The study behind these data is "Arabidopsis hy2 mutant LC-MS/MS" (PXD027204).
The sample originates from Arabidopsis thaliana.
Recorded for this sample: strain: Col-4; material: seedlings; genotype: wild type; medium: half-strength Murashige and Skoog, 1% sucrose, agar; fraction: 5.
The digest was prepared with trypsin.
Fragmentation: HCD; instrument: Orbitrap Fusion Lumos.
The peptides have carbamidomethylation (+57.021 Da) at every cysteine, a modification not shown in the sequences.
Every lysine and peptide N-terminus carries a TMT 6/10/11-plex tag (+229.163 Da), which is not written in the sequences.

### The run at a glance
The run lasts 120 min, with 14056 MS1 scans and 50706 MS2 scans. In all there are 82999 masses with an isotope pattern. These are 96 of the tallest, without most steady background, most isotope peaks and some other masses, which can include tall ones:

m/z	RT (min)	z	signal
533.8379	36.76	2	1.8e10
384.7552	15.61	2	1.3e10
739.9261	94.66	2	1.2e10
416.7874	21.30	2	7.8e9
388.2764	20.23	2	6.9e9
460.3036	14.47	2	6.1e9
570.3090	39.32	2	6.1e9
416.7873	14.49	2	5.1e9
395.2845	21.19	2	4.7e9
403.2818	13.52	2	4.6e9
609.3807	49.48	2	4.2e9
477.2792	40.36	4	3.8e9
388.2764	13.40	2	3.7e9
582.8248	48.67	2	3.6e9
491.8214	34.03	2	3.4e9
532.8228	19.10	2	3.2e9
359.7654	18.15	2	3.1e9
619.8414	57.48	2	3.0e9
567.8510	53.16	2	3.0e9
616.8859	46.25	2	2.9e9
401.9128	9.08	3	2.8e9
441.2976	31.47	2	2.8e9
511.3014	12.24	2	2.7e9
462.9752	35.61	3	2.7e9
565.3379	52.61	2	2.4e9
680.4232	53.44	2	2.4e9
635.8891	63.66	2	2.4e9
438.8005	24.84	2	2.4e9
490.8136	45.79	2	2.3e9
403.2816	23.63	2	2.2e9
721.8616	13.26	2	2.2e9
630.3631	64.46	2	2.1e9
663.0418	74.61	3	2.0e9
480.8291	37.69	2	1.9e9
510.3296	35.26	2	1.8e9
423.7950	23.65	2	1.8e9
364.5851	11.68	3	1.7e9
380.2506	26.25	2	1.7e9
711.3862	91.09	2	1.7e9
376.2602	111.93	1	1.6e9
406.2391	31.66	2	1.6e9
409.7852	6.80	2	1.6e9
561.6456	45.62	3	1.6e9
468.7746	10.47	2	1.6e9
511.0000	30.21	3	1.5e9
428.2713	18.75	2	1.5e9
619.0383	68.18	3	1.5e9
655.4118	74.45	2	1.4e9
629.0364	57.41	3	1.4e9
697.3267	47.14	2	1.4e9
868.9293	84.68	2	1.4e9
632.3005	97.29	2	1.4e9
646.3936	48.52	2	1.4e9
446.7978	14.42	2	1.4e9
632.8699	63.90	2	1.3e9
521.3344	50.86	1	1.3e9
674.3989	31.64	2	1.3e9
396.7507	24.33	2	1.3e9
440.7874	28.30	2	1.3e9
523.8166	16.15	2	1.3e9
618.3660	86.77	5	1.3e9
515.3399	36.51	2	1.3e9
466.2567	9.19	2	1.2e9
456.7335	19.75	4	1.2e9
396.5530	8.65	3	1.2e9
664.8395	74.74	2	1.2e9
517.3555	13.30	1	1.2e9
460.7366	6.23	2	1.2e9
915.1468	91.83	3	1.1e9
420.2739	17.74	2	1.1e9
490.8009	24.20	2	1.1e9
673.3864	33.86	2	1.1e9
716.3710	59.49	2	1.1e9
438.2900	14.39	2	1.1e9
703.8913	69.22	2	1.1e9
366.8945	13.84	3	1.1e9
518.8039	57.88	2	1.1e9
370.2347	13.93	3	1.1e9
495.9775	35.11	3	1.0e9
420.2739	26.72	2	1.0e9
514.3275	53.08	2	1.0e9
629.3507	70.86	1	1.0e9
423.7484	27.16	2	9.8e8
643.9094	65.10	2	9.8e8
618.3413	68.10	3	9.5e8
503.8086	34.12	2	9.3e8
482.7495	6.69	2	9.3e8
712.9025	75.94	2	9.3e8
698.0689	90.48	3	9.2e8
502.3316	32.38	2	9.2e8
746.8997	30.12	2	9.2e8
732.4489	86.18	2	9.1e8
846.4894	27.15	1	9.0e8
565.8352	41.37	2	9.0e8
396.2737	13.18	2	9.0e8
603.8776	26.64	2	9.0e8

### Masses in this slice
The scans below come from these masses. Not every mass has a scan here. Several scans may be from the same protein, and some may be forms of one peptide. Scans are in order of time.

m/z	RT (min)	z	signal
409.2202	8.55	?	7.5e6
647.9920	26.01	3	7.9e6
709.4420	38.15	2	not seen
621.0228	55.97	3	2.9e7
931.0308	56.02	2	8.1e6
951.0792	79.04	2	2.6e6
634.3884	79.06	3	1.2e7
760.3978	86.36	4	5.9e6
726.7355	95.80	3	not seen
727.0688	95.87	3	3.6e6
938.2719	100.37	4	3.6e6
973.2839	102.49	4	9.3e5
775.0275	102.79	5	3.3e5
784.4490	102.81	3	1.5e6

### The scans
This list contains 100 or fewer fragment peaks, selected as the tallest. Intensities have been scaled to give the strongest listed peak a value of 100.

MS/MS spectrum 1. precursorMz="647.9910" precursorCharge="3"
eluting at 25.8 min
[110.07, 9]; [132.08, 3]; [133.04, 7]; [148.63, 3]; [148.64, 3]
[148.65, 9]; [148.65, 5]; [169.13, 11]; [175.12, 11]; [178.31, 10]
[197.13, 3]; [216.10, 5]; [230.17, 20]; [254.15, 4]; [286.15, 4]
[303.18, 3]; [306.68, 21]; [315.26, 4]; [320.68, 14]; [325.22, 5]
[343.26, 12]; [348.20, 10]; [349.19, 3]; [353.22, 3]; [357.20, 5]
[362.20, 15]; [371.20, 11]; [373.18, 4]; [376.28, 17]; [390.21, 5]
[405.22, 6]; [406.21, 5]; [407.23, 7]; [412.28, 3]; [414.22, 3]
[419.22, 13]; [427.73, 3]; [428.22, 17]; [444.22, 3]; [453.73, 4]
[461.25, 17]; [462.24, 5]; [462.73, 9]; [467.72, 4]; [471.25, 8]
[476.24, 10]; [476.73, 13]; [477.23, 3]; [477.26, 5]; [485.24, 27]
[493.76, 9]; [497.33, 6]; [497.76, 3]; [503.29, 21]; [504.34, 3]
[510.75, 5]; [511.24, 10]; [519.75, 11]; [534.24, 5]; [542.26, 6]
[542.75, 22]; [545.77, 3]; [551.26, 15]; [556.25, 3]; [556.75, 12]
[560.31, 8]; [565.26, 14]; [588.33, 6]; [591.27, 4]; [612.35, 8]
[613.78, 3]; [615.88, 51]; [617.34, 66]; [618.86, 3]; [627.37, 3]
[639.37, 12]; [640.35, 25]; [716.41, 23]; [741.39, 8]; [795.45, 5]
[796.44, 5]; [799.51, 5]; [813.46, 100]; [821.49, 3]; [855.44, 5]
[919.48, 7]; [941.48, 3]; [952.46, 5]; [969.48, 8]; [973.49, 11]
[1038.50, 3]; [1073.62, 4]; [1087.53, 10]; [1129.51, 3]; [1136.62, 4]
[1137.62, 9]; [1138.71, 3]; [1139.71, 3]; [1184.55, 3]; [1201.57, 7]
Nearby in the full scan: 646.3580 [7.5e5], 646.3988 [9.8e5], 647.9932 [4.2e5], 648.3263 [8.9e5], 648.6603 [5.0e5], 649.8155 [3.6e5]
Identified fragments: 110.07: imm H, 133.04: imm C(cam), 169.13: int PV-CO, 175.12: y1, 197.13: int PV, 216.10: int TN, 230.17: cleaved tag, 254.15: int PVG, 286.15: y2-NH3, 303.18: y2, 315.26: a1, 320.68: b3++, 343.26: b1, 353.22: int PVGV, 362.20: b4-H2O++, 371.20: b4++, 373.18: y3-NH3, 390.21: y3, 407.23: y8++, 419.22: b5-H2O++, 428.22: b5++, 444.22: y4-NH3, 461.25: y4, 476.24: b6-H2O++, 476.73: b6-NH3++, 485.24: b6++, 503.29: b2, 556.25: b7-H2O++, 556.75: b7-NH3++, 560.31: y5, 565.26: b7++, 612.35: a3, 613.78: b8++, 617.34: y6, 640.35: b3, 716.41: y7, 741.39: b4, 795.45: y8-H2O, 796.44: y8-NH3, 813.46: y8, 855.44: b5, 941.48: a6, 952.46: b6-NH3, 969.48: b6, 973.49: y9, 1087.53: y10, 1129.51: b7, 1184.55: y11-NH3, 1201.57: y11
Assignment: ICHTNNCPVGVASQR, 99%
Protein: Ferredoxin-dependent glutamate synthase 1, chloroplastic/mitochondrial (GLU1, Q9ZNZ7) (or a close relative)

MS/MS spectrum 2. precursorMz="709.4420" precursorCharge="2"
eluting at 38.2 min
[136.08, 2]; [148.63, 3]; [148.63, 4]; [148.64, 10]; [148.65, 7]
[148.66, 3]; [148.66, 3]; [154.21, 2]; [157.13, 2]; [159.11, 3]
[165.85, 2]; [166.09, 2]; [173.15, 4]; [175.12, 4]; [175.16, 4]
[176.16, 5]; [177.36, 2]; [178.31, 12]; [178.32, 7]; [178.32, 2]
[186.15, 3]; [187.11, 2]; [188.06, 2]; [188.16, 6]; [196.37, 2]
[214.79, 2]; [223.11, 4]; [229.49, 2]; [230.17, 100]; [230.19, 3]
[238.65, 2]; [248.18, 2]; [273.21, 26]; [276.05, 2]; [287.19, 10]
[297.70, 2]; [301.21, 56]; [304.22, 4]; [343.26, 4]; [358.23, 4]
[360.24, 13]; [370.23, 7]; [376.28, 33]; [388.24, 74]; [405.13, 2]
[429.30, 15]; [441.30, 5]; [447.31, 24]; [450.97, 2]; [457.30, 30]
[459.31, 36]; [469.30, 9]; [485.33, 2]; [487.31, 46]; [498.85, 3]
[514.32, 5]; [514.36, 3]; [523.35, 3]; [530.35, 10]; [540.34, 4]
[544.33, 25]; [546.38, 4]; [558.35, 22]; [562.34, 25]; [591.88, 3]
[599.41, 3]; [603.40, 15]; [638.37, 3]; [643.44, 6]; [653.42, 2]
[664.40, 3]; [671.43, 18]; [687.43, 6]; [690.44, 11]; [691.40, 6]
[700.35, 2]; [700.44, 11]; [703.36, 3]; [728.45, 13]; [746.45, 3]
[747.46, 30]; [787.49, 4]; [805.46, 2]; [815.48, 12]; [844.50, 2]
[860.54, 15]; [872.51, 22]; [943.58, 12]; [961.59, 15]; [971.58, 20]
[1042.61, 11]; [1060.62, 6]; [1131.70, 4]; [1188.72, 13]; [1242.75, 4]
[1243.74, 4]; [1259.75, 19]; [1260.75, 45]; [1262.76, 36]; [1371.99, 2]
Identified fragments: 230.17: cleaved tag, 287.19: b1, 376.28: y1, 429.30: a3, 447.31: y2, 457.30: b3, 530.35: a4, 540.34: b4-H2O, 546.38: y3, 558.35: b4, 603.40: y4, 690.44: y5, 700.44: prec-H2O++, 728.45: b6, 787.49: a7, 815.48: b7, 860.54: y7, 872.51: b8, 943.58: y8-H2O, 961.59: y8, 971.58: b9, 1042.61: b10, 1131.70: y10
Assignment: GIGTVASGVAK, 98%
Protein: Ferredoxin-dependent glutamate synthase 1, chloroplastic/mitochondrial (GLU1, Q9ZNZ7) (or a close relative)

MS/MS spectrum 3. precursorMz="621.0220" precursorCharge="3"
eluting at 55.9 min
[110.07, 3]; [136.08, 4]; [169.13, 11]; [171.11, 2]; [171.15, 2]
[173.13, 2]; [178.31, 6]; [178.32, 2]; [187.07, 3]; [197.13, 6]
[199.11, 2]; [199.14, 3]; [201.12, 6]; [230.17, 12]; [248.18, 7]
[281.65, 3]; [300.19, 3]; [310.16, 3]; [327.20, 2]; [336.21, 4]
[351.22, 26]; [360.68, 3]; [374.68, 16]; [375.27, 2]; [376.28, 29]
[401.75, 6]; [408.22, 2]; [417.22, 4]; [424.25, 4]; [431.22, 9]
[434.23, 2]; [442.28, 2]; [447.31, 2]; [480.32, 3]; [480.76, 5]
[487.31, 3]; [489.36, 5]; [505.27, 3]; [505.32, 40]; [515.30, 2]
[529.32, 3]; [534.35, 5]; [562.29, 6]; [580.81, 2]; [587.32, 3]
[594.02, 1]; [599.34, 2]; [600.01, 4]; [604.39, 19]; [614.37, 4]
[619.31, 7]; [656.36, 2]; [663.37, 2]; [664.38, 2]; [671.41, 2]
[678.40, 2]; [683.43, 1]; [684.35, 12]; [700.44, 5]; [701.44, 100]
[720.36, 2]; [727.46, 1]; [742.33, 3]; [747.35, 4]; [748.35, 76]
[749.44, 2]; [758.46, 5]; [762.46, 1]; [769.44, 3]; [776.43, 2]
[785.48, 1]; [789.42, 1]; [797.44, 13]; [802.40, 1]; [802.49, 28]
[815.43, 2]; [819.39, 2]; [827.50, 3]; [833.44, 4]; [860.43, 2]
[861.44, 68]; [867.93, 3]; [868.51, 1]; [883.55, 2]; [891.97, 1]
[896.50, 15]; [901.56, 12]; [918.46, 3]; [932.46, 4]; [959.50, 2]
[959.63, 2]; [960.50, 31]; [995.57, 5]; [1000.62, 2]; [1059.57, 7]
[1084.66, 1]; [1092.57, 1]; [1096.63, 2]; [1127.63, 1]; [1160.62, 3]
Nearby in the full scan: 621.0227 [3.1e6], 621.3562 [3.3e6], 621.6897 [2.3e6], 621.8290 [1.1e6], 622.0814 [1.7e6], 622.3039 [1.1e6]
Identified fragments: 169.13: int PV-CO, 171.11: int TP-CO, 171.15: int VV-CO, 173.13: int VT-CO, 187.07: int GE, 197.13: int PV, 199.11: int TP, 199.14: int VV, 201.12: int VT, 230.17: cleaved tag, 300.19: int VVT, 351.22: y4++, 376.28: y1, 401.75: y5++, 434.23: b2, 442.28: y6-H2O++, 487.31: y2-H2O, 505.27: b3, 505.32: y2, 562.29: b4, 604.39: y3, 619.31: b5, 683.43: y4-H2O, 684.35: b6-CH4SO, 701.44: y4, 720.36: a6, 748.35: b6, 797.44: b7-CH4SO, 802.49: y5, 833.44: a7, 861.44: b7, 883.55: y6-H2O, 896.50: b8-CH4SO, 901.56: y6, 960.50: b8, 995.57: b9-CH4SO, 1000.62: y7, 1059.57: b9, 1096.63: b10-CH4SO, 1160.62: b10
Assignment: GM[+15.9949]AGGEIVVTPVEK, 99%
Protein: Ferredoxin-dependent glutamate synthase 1, chloroplastic/mitochondrial (GLU1, Q9ZNZ7)
Probable second peptide in the scan: DM[+15.9949]PFTVVGVHSAK/3 at m/z 621.35, with 447.31: y2, 534.35: y3, 671.41: y4, 827.50: y6, 1092.57: b8

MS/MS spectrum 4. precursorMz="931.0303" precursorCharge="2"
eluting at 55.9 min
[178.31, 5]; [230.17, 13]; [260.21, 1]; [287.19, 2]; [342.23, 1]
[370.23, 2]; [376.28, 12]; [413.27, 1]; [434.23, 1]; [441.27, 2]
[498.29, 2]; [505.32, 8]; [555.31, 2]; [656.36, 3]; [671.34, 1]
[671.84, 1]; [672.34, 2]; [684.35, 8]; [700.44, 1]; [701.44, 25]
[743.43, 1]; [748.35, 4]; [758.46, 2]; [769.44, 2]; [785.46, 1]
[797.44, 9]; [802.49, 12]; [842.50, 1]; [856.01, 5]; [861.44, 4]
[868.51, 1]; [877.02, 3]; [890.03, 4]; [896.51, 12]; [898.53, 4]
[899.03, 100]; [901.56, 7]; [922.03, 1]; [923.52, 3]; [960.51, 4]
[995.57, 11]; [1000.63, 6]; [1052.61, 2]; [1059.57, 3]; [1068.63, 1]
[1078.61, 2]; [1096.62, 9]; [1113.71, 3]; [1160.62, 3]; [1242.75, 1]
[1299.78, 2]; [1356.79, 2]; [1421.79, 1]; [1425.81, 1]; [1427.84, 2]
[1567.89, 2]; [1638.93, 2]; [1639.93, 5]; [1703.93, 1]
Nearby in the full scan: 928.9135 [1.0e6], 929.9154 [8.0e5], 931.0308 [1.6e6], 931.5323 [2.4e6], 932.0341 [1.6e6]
Same neutral mass as scan 3, in a different charge state and at about the same time. The peaks in common include scan 3's b9, b10, y1, y2, y4, y5, y6 and y7.
Identified fragments: 230.17: cleaved tag, 287.19: b1, 370.23: b2-CH4SO, 376.28: y1, 434.23: b2, 441.27: b3-CH4SO, 498.29: b4-CH4SO, 505.32: y2, 555.31: b5-CH4SO, 684.35: b6-CH4SO, 701.44: y4, 748.35: b6, 785.46: y5-NH3, 797.44: b7-CH4SO, 802.49: y5, 861.44: b7, 896.51: b8-CH4SO, 899.03: prec-CH4SO++, 901.56: y6, 922.03: prec-H2O++, 960.51: b8, 995.57: b9-CH4SO, 1000.63: y7, 1059.57: b9, 1096.62: b10-CH4SO, 1113.71: y8, 1160.62: b10, 1242.75: y9, 1299.78: y10, 1356.79: y11, 1421.79: b13-CH4SO, 1427.84: y12
Assignment: GM[+15.9949]AGGEIVVTPVEK, 99%
Protein: Ferredoxin-dependent glutamate synthase 1, chloroplastic/mitochondrial (GLU1, Q9ZNZ7)

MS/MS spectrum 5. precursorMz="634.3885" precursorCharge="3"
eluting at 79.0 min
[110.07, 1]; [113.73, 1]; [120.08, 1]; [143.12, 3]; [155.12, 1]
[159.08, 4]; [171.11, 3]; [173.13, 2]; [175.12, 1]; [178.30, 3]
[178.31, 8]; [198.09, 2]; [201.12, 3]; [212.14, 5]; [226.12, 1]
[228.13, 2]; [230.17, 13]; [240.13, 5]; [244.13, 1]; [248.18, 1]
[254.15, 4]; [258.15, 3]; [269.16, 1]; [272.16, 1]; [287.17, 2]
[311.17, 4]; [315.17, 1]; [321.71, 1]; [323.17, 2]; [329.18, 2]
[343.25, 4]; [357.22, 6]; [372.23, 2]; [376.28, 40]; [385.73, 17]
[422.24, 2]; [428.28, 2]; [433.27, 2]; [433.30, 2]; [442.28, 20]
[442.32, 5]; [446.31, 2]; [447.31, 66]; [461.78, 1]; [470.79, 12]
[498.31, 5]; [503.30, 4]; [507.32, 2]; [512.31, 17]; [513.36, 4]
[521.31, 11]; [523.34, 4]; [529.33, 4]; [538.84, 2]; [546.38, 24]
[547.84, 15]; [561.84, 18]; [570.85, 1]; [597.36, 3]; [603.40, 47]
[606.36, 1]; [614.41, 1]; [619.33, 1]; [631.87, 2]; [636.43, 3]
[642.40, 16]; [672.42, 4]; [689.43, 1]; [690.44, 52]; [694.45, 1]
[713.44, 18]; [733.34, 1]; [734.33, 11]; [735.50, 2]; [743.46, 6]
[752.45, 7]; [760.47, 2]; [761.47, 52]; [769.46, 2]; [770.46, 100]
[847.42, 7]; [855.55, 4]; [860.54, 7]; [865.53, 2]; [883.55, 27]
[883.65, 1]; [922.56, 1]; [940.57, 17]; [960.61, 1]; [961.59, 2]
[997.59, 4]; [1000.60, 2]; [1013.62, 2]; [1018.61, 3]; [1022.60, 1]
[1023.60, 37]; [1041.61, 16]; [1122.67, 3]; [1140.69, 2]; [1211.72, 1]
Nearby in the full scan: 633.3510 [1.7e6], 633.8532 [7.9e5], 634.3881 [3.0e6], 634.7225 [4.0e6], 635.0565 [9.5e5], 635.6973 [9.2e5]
Compared with scan 2, this peptide measures about 483.27 Da heavier. Recurring here: scan 2's y1, y2, y3, y4, y5, y7 and y8. Shifted by that mass: scan 2's b1 to 770.46 (b6 here), b3 to 940.57 (b8 here), b4 to 1041.61 (b9 here), b6 to 1211.72 (b11 here).
Identified fragments: 143.12: int VA-CO, 159.08: int GT, 171.11: int VA, 173.13: int TV-CO, 201.12: int TV, 226.12: int SGV-H2O, 228.13: int GIG, 230.17: cleaved tag, 240.13: int GTV-H2O, 244.13: int SGV, 254.15: int IGT-H2O, 258.15: int GTV, 272.16: int IGT, 315.17: int VASG, 329.18: int GIGT, 343.25: b1, 372.23: y6-H2O++, 376.28: y1, 442.32: b2, 447.31: y2, 513.36: b3, 546.38: y3, 603.40: y4, 614.41: a4, 642.40: b4, 672.42: y5-H2O, 690.44: y5, 713.44: b5, 743.46: y6-H2O, 752.45: b6-H2O, 761.47: y6, 770.46: b6, 855.55: a7, 860.54: y7, 865.53: b7-H2O, 883.55: b7, 922.56: b8-H2O, 940.57: b8, 961.59: y8, 1000.60: y9-H2O, 1013.62: a9, 1018.61: y9, 1023.60: b9-H2O, 1041.61: b9, 1122.67: b10-H2O, 1140.69: b10, 1211.72: b11
Assignment: LVAEAGIGTVASGVAK, 99%
Protein: Ferredoxin-dependent glutamate synthase 1, chloroplastic/mitochondrial (GLU1, Q9ZNZ7)

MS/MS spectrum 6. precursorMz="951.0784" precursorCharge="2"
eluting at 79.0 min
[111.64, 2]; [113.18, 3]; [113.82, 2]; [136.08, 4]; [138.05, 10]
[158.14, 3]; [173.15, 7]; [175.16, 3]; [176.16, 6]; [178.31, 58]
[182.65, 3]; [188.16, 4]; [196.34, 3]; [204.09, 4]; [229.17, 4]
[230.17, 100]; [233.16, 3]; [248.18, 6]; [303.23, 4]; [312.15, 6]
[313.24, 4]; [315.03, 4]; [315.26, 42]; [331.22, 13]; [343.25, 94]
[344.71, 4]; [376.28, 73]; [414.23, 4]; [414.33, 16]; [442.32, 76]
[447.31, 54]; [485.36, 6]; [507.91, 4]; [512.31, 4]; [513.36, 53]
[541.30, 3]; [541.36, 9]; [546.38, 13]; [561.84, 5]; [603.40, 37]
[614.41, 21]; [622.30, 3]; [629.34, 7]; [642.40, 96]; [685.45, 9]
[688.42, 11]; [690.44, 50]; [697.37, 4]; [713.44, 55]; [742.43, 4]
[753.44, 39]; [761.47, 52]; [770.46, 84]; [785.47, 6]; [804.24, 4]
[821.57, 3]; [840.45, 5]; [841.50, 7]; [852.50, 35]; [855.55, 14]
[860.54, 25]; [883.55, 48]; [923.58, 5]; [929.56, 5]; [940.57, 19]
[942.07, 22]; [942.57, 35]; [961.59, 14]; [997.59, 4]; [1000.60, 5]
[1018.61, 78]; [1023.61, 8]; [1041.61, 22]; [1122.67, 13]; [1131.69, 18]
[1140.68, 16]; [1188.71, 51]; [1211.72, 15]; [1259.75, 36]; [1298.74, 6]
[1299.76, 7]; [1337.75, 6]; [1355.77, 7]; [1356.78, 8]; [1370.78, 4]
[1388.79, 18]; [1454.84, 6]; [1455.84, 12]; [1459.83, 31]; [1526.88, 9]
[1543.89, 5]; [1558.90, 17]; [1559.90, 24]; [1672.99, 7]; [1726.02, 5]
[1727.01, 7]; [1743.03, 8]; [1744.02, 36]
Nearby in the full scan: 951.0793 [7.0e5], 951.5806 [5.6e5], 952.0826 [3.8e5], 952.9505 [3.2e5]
Same neutral mass as scan 5, in a different charge state and at about the same time. Shared peaks include that scan's y2, y3, y4, y5, y6, y7, y8 and y9.
Identified fragments: 230.17: cleaved tag, 315.26: a1, 343.25: b1, 376.28: y1, 414.33: a2, 442.32: b2, 447.31: y2, 485.36: a3, 513.36: b3, 546.38: y3, 603.40: y4, 614.41: a4, 642.40: b4, 685.45: a5, 690.44: y5, 713.44: b5, 761.47: y6, 770.46: b6, 855.55: a7, 860.54: y7, 883.55: b7, 940.57: b8, 942.07: prec-H2O++, 942.57: prec-H2O++ isotope, 961.59: y8, 1000.60: y9-H2O, 1018.61: y9, 1023.61: b9-H2O, 1041.61: b9, 1122.67: b10-H2O, 1131.69: y10, 1140.68: b10, 1188.71: y11, 1211.72: b11, 1259.75: y12, 1355.77: b13, 1356.78: b13 isotope, 1370.78: y13-H2O, 1388.79: y13, 1454.84: b14, 1459.83: y14, 1558.90: y15, 1559.90: y15 isotope
Assignment: LVAEAGIGTVASGVAK, 99%
Protein: Ferredoxin-dependent glutamate synthase 1, chloroplastic/mitochondrial (GLU1, Q9ZNZ7)

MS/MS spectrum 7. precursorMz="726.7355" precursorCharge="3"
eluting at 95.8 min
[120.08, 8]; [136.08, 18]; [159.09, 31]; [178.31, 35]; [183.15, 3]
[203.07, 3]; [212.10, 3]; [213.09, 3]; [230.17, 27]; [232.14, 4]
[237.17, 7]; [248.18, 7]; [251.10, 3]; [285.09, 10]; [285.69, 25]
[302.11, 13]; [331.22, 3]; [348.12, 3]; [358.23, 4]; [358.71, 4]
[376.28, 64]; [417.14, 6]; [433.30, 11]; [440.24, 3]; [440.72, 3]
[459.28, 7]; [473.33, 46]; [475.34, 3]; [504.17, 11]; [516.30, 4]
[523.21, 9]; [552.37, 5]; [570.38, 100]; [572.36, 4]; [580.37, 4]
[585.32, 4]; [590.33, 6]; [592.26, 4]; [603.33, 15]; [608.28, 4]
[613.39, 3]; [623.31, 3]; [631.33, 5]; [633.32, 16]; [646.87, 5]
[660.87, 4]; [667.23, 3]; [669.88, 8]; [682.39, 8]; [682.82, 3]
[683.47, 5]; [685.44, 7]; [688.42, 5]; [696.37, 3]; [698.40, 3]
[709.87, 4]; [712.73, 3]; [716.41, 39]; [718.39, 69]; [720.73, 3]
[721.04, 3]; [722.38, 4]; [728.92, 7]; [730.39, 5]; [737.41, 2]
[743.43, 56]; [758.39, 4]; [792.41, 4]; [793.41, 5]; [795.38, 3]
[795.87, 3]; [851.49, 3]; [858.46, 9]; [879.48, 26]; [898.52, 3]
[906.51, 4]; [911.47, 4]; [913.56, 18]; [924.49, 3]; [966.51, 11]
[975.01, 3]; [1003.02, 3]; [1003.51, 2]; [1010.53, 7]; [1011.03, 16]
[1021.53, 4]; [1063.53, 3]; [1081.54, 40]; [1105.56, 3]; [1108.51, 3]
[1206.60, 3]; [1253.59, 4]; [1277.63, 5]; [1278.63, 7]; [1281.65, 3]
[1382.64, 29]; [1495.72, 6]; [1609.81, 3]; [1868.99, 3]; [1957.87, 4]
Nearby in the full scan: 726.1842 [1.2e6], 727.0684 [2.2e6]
Identified fragments: 136.08: imm Y, 159.09: imm W, 203.07: int SD, 230.17: cleaved tag, 237.17: y2++, 251.10: int YS, 285.69: y3++, 302.11: int DW, 358.23: b1, 376.28: y1, 417.14: int DWD, 459.28: b2, 473.33: y2, 504.17: int SDWD, 516.30: b3, 552.37: y3-H2O, 570.38: y3, 585.32: b4-H2O, 603.33: b4, 683.47: y4, 688.42: a5, 698.40: b5-H2O, 716.41: b5, 720.73: prec-H2O+++, 851.49: a6, 879.48: b6, 966.51: b7, 1063.53: b8-H2O, 1081.54: b8, 1382.64: b10, 1495.72: b11
Assignment: QTGSLYSDWDLLPPK, 99%
Protein: Calreticulin-2 (CRT2, Q38858)

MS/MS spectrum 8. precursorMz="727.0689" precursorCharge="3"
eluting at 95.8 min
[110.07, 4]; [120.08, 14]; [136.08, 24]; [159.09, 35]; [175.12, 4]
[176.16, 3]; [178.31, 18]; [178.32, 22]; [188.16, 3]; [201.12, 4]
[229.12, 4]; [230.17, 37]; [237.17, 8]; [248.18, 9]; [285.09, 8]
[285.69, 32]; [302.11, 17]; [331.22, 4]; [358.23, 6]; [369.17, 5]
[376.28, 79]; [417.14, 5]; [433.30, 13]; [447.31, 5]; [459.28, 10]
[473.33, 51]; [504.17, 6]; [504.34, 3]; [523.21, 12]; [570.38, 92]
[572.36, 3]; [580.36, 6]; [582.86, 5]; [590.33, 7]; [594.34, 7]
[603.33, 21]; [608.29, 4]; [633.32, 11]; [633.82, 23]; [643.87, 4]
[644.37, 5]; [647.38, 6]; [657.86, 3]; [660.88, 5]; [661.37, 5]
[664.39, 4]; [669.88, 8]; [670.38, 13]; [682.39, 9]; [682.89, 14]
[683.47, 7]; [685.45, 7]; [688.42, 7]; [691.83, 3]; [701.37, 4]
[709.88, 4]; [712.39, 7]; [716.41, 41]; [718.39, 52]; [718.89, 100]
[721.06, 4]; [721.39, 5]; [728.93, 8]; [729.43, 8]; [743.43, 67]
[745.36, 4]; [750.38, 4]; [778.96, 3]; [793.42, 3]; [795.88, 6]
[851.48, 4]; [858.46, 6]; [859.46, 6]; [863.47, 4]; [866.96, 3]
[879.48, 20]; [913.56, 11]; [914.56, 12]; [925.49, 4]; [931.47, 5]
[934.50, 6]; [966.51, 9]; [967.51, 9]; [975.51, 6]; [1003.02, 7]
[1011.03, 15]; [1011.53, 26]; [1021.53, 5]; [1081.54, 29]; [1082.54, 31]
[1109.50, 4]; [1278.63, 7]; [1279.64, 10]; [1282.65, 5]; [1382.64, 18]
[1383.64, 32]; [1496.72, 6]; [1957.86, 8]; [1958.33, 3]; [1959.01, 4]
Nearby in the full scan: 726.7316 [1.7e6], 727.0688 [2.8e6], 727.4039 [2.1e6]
Identified fragments: 136.08: imm Y, 159.09: imm W, 230.17: cleaved tag, 237.17: y2++, 285.69: y3++, 358.23: b1, 376.28: y1, 417.14: int DWD, 459.28: b2, 473.33: y2, 504.17: int SDWD, 570.38: y3, 603.33: b4, 683.47: y4, 688.42: a5, 716.41: b5, 721.06: prec-NH3+++, 721.39: prec-NH3+++ isotope, 851.48: a6, 879.48: b6, 966.51: b7, 967.51: b7 isotope, 1081.54: b8, 1082.54: b8 isotope, 1382.64: b10, 1383.64: b10 isotope
Assignment: QTGSLYSDWDLLPPK at M+1, 99%
Protein: Calreticulin-2 (CRT2, Q38858)

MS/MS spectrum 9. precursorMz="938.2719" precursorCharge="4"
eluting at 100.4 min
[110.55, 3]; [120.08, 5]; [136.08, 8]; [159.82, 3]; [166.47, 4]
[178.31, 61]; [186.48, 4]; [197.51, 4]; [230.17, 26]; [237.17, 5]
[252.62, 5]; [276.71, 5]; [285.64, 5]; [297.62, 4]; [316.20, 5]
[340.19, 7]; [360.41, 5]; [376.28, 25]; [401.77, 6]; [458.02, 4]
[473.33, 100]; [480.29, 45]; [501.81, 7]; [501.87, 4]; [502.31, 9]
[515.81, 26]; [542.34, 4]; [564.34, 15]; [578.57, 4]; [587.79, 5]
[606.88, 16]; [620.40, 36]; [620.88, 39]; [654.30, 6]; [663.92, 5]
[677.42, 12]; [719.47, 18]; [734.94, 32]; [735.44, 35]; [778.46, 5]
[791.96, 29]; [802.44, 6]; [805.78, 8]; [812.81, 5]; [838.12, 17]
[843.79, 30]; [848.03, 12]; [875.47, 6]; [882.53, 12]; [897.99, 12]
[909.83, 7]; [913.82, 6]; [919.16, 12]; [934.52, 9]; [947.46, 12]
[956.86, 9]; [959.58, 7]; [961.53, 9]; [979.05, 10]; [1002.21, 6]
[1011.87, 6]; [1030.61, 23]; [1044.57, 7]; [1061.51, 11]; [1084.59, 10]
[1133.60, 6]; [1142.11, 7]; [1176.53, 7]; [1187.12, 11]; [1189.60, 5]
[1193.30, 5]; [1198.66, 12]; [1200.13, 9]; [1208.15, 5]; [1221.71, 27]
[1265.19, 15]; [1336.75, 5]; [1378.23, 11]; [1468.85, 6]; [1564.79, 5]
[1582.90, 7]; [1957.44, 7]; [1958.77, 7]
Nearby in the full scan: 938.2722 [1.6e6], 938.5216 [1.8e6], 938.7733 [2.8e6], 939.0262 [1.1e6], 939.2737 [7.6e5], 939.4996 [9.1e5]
Identified fragments: 120.08: imm F, 136.08: imm Y, 230.17: cleaved tag, 237.17: y2++, 340.19: int PEL, 376.28: y1, 473.33: y2, 480.29: b4++, 515.81: b5++, 564.34: b6++, 620.40: y3, 620.88: b7++, 677.42: b8++, 719.47: y4, 734.94: b9++, 735.44: b9++ isotope, 791.96: b10++, 843.79: b16+++, 882.53: y5, 897.99: b12++, 919.16: b18+++, 956.86: b19+++, 959.58: b4, 1030.61: b5, 1084.59: y14++, 1221.71: y8, 1265.19: b16++, 1378.23: b18++, 1468.85: b9, 1582.90: b10
Assignment: GKWEAPLIDNPDFKDDPELYVFPK, 50% / GKWEAPLIDNPDFKDDPEIYVFPK, 50%
Protein: Calreticulin-2 (CRT2, Q38858)

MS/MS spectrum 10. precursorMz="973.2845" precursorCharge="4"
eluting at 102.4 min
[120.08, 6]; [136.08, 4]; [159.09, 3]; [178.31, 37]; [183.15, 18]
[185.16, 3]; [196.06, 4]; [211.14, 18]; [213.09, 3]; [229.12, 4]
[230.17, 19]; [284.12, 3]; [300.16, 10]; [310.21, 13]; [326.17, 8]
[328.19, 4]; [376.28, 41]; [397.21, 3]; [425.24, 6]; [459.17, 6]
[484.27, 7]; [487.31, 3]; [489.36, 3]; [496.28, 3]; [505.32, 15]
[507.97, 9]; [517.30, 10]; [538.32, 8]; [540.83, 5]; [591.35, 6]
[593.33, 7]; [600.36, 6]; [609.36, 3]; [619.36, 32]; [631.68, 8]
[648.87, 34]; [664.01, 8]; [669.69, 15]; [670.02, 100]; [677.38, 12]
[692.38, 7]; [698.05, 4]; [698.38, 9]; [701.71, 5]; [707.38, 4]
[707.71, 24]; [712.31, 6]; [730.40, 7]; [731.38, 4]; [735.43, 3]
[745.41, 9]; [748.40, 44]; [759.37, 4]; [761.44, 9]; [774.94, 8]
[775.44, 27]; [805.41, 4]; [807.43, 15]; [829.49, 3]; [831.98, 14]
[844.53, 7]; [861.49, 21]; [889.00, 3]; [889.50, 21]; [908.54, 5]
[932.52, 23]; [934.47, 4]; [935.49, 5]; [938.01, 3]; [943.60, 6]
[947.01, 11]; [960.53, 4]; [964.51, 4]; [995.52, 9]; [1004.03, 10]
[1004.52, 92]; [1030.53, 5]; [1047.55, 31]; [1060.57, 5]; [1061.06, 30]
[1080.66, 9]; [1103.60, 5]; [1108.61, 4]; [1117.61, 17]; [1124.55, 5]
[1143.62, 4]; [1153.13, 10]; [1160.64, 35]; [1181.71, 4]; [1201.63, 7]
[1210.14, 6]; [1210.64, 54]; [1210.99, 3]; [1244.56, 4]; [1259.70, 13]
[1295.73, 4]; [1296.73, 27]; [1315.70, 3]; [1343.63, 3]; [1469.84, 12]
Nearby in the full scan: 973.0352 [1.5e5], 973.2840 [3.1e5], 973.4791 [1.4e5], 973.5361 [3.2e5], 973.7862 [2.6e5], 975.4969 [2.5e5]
Identified fragments: 183.15: int PL-CO, 211.14: int PL, 213.09: int DP, 229.12: int EV, 230.17: cleaved tag, 284.12: int ADP, 300.16: int LAD, 310.21: int PVL, 326.17: int DPL, 328.19: int VLD, 376.28: y1, 397.21: int LADP, 425.24: int PVLD, 459.17: int LDDD, 484.27: b9+++, 487.31: y2-H2O, 505.32: y2, 517.30: b10+++, 538.32: int PLVID, 540.83: b5++, 591.35: b6++, 593.33: b12+++, 609.36: int PLVIDA, 619.36: y3, 631.68: b13+++, 648.87: b7++, 670.02: b14+++, 677.38: b8++, 707.71: b15+++, 730.40: y4-H2O, 731.38: y4-NH3, 735.43: y11++, 745.41: b16+++, 748.40: y4, 775.44: b10++, 807.43: b18+++, 831.98: b11++, 844.53: b3, 861.49: y5, 889.50: b12++, 932.52: y6, 938.01: b13-H2O++, 943.60: b4, 947.01: b13++, 995.52: b14-H2O++, 1004.52: b14++, 1030.53: y7-NH3, 1047.55: y7, 1061.06: b15++, 1080.66: b5, 1108.61: b16-H2O++, 1117.61: b16++, 1143.62: y8-NH3, 1153.13: b17++, 1160.64: y8, 1181.71: b6, 1201.63: b18-H2O++, 1210.64: b18++, 1259.70: y9, 1296.73: b7, 1315.70: b20++, 1469.84: y11
Assignment: KQEVHTN[+0.9840]GPVLDDDILADPLVIDAIENEK at M+1, 90%
Protein: Ferredoxin-dependent glutamate synthase 1, chloroplastic/mitochondrial (GLU1, Q9ZNZ7)

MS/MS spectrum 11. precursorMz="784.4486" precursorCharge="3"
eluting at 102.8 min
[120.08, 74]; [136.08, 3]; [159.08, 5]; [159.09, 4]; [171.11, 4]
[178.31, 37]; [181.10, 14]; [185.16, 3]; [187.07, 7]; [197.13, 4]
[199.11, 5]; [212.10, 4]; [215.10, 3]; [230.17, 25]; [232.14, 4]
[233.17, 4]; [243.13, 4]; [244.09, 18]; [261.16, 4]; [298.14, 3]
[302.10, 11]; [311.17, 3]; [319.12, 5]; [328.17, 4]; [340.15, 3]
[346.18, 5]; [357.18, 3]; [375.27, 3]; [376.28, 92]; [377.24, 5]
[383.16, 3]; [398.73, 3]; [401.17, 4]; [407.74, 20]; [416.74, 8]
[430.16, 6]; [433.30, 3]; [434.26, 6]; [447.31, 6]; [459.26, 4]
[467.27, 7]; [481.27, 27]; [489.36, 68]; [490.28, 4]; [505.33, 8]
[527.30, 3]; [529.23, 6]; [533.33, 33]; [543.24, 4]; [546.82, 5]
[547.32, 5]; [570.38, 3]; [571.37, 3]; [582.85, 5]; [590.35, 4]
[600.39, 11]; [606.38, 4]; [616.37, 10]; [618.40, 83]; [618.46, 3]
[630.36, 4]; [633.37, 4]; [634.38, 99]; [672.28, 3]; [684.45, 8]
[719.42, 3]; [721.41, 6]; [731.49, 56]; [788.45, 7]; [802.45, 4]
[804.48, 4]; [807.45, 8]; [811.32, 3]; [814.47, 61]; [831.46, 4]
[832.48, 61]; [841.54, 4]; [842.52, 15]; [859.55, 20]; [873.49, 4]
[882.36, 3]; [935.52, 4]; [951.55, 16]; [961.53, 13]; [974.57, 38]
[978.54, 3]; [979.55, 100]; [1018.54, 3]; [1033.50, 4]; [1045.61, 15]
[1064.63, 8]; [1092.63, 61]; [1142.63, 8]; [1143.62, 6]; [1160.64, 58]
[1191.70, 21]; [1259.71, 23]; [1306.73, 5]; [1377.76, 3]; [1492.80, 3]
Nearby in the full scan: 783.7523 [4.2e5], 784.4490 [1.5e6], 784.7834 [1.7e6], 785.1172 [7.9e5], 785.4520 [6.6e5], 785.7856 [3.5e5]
Identified fragments: 120.08: imm F, 159.08: int N[+0.9840]A-CO, 171.11: int TP-CO, 181.10: int TP-H2O, 187.07: int N[+0.9840]A, 199.11: int TP, 215.10: int VN[+0.9840], 230.17: cleaved tag, 233.17: int FL-CO, 243.13: int LE, 244.09: int DQ, 261.16: int FL, 302.10: int N[+0.9840]AD, 328.17: int PTF-H2O, 346.18: int PTF, 357.18: int DQL, 376.28: y1, 377.24: b1, 401.17: int VN[+0.9840]AD, 430.16: int N[+0.9840]ADQ, 434.26: b2, 459.26: int PTFL, 489.36: y2, 505.33: a3, 533.33: b3, 600.39: y3-H2O, 606.38: a4, 616.37: b4-H2O, 618.40: y3, 630.36: y9++, 634.38: b4, 731.49: y4, 802.45: y12-NH3++, 804.48: a6, 814.47: b6-H2O, 832.48: b6, 841.54: y5-H2O, 842.52: y5-NH3, 859.55: y5, 951.55: a7, 961.53: b7-H2O, 974.57: y6, 979.55: b7, 1045.61: y7, 1064.63: a8, 1092.63: b8, 1142.63: y8-H2O, 1143.62: y8-NH3, 1160.64: y8, 1191.70: b9, 1259.71: y9, 1306.73: b10, 1377.76: b11
Assignment: FGVTPTFLVN[+0.9840]ADQLEIK, 99%
Protein: Ferredoxin-dependent glutamate synthase 1, chloroplastic/mitochondrial (GLU1, Q9ZNZ7) (or a close relative)

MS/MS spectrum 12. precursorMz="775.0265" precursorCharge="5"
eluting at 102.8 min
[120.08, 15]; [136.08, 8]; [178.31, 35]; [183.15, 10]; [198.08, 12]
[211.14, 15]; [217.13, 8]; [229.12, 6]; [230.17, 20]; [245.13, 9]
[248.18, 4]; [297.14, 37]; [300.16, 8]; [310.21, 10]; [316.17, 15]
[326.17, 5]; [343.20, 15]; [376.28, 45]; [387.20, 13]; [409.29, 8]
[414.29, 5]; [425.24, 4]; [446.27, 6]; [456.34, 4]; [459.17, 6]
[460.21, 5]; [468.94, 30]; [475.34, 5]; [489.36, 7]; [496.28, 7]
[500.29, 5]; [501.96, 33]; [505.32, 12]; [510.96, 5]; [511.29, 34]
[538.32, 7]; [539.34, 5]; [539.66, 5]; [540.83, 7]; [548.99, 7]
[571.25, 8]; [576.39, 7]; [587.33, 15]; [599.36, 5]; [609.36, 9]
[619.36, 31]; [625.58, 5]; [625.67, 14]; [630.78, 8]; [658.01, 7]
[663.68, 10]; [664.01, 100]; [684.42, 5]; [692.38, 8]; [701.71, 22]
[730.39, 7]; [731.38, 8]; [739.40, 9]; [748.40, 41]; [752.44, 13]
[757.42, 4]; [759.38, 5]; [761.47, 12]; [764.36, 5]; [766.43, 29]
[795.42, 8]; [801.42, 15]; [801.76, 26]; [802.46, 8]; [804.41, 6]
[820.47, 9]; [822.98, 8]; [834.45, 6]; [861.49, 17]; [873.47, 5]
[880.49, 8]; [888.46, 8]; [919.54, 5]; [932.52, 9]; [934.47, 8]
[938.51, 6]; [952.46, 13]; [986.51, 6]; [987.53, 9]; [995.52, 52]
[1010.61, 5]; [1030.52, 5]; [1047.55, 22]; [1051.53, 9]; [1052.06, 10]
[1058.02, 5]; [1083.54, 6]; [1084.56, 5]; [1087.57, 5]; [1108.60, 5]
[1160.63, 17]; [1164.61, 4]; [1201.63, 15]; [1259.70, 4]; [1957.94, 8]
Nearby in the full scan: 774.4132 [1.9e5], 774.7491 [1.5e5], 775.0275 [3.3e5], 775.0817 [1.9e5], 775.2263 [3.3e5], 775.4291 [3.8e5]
Identified fragments: 183.15: int PL-CO, 211.14: int PL, 229.12: int EV, 230.17: cleaved tag, 300.16: int LAD, 310.21: int PVL, 326.17: int DPL, 376.28: y1, 425.24: int PVLD, 459.17: int LDDD, 505.32: y2, 511.29: b10+++, 538.32: int PLVID, 540.83: b5++, 548.99: b11+++, 587.33: b12+++, 609.36: int PLVIDA, 619.36: y3, 625.67: b13+++, 664.01: b14+++, 701.71: b15+++, 730.39: y4-H2O, 731.38: y4-NH3, 739.40: b16+++, 748.40: y4, 766.43: b10++, 801.42: b18+++, 801.76: b18+++ isotope, 822.98: b11++, 861.49: y5, 880.49: b12++, 932.52: y6, 986.51: b14-H2O++, 995.52: b14++, 1030.52: y7-NH3, 1047.55: y7, 1052.06: b15++, 1108.60: b16++, 1160.63: y8, 1201.63: b18++, 1259.70: y9
Assignment: KQEVHTN[-17.0265]GPVLDDDILADPLVIDAIENEK, 35% / KQEVHTN[-17.0265]GPVLDDDIIADPLVIDAIENEK, 35%
Protein: Ferredoxin-dependent glutamate synthase 1, chloroplastic/mitochondrial (GLU1, Q9ZNZ7), if the peptide is right

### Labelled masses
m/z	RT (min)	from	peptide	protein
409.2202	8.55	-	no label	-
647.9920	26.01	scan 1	ICHTNNCPVGVASQR	GLU1 (or a close relative)
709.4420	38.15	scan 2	GIGTVASGVAK	GLU1 (or a close relative)
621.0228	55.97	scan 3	GM[+15.9949]AGGEIVVTPVEK	GLU1
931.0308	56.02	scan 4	GM[+15.9949]AGGEIVVTPVEK	GLU1
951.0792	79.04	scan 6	LVAEAGIGTVASGVAK	GLU1
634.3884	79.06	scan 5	LVAEAGIGTVASGVAK	GLU1
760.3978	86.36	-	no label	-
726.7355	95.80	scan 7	QTGSLYSDWDLLPPK	CRT2
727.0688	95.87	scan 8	QTGSLYSDWDLLPPK at M+1	CRT2
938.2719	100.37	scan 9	GKWEAPLIDNPDFKDDPELYVFPK (I or L uncertain)	CRT2
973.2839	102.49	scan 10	KQEVHTN[+0.9840]GPVLDDDILADPLVIDAIENEK at M+1	GLU1
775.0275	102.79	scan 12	KQEVHTN[-17.0265]GPVLDDDILADPLVIDAIENEK (only a guess)	GLU1, if the peptide is right
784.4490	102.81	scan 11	FGVTPTFLVN[+0.9840]ADQLEIK	GLU1 (or a close relative)

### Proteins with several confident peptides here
- Scans 1, 2, 3, 4, 5, 6, 10 and 11: 6 peptides of Ferredoxin-dependent glutamate synthase 1, chloroplastic/mitochondrial (GLU1, Q9ZNZ7). These scans cover residues 1050-1066, 1135-1150, 1242-1256, 1337-1365 and 1436-1449 of its 1622 residues. 3 of the peptides could also come from a close relative. Scan 12 may belong here too.
- Scans 7, 8 and 9: 2 peptides of Calreticulin-2 (CRT2, Q38858). These scans cover residues 195-209 and 291-314 of its 424 residues.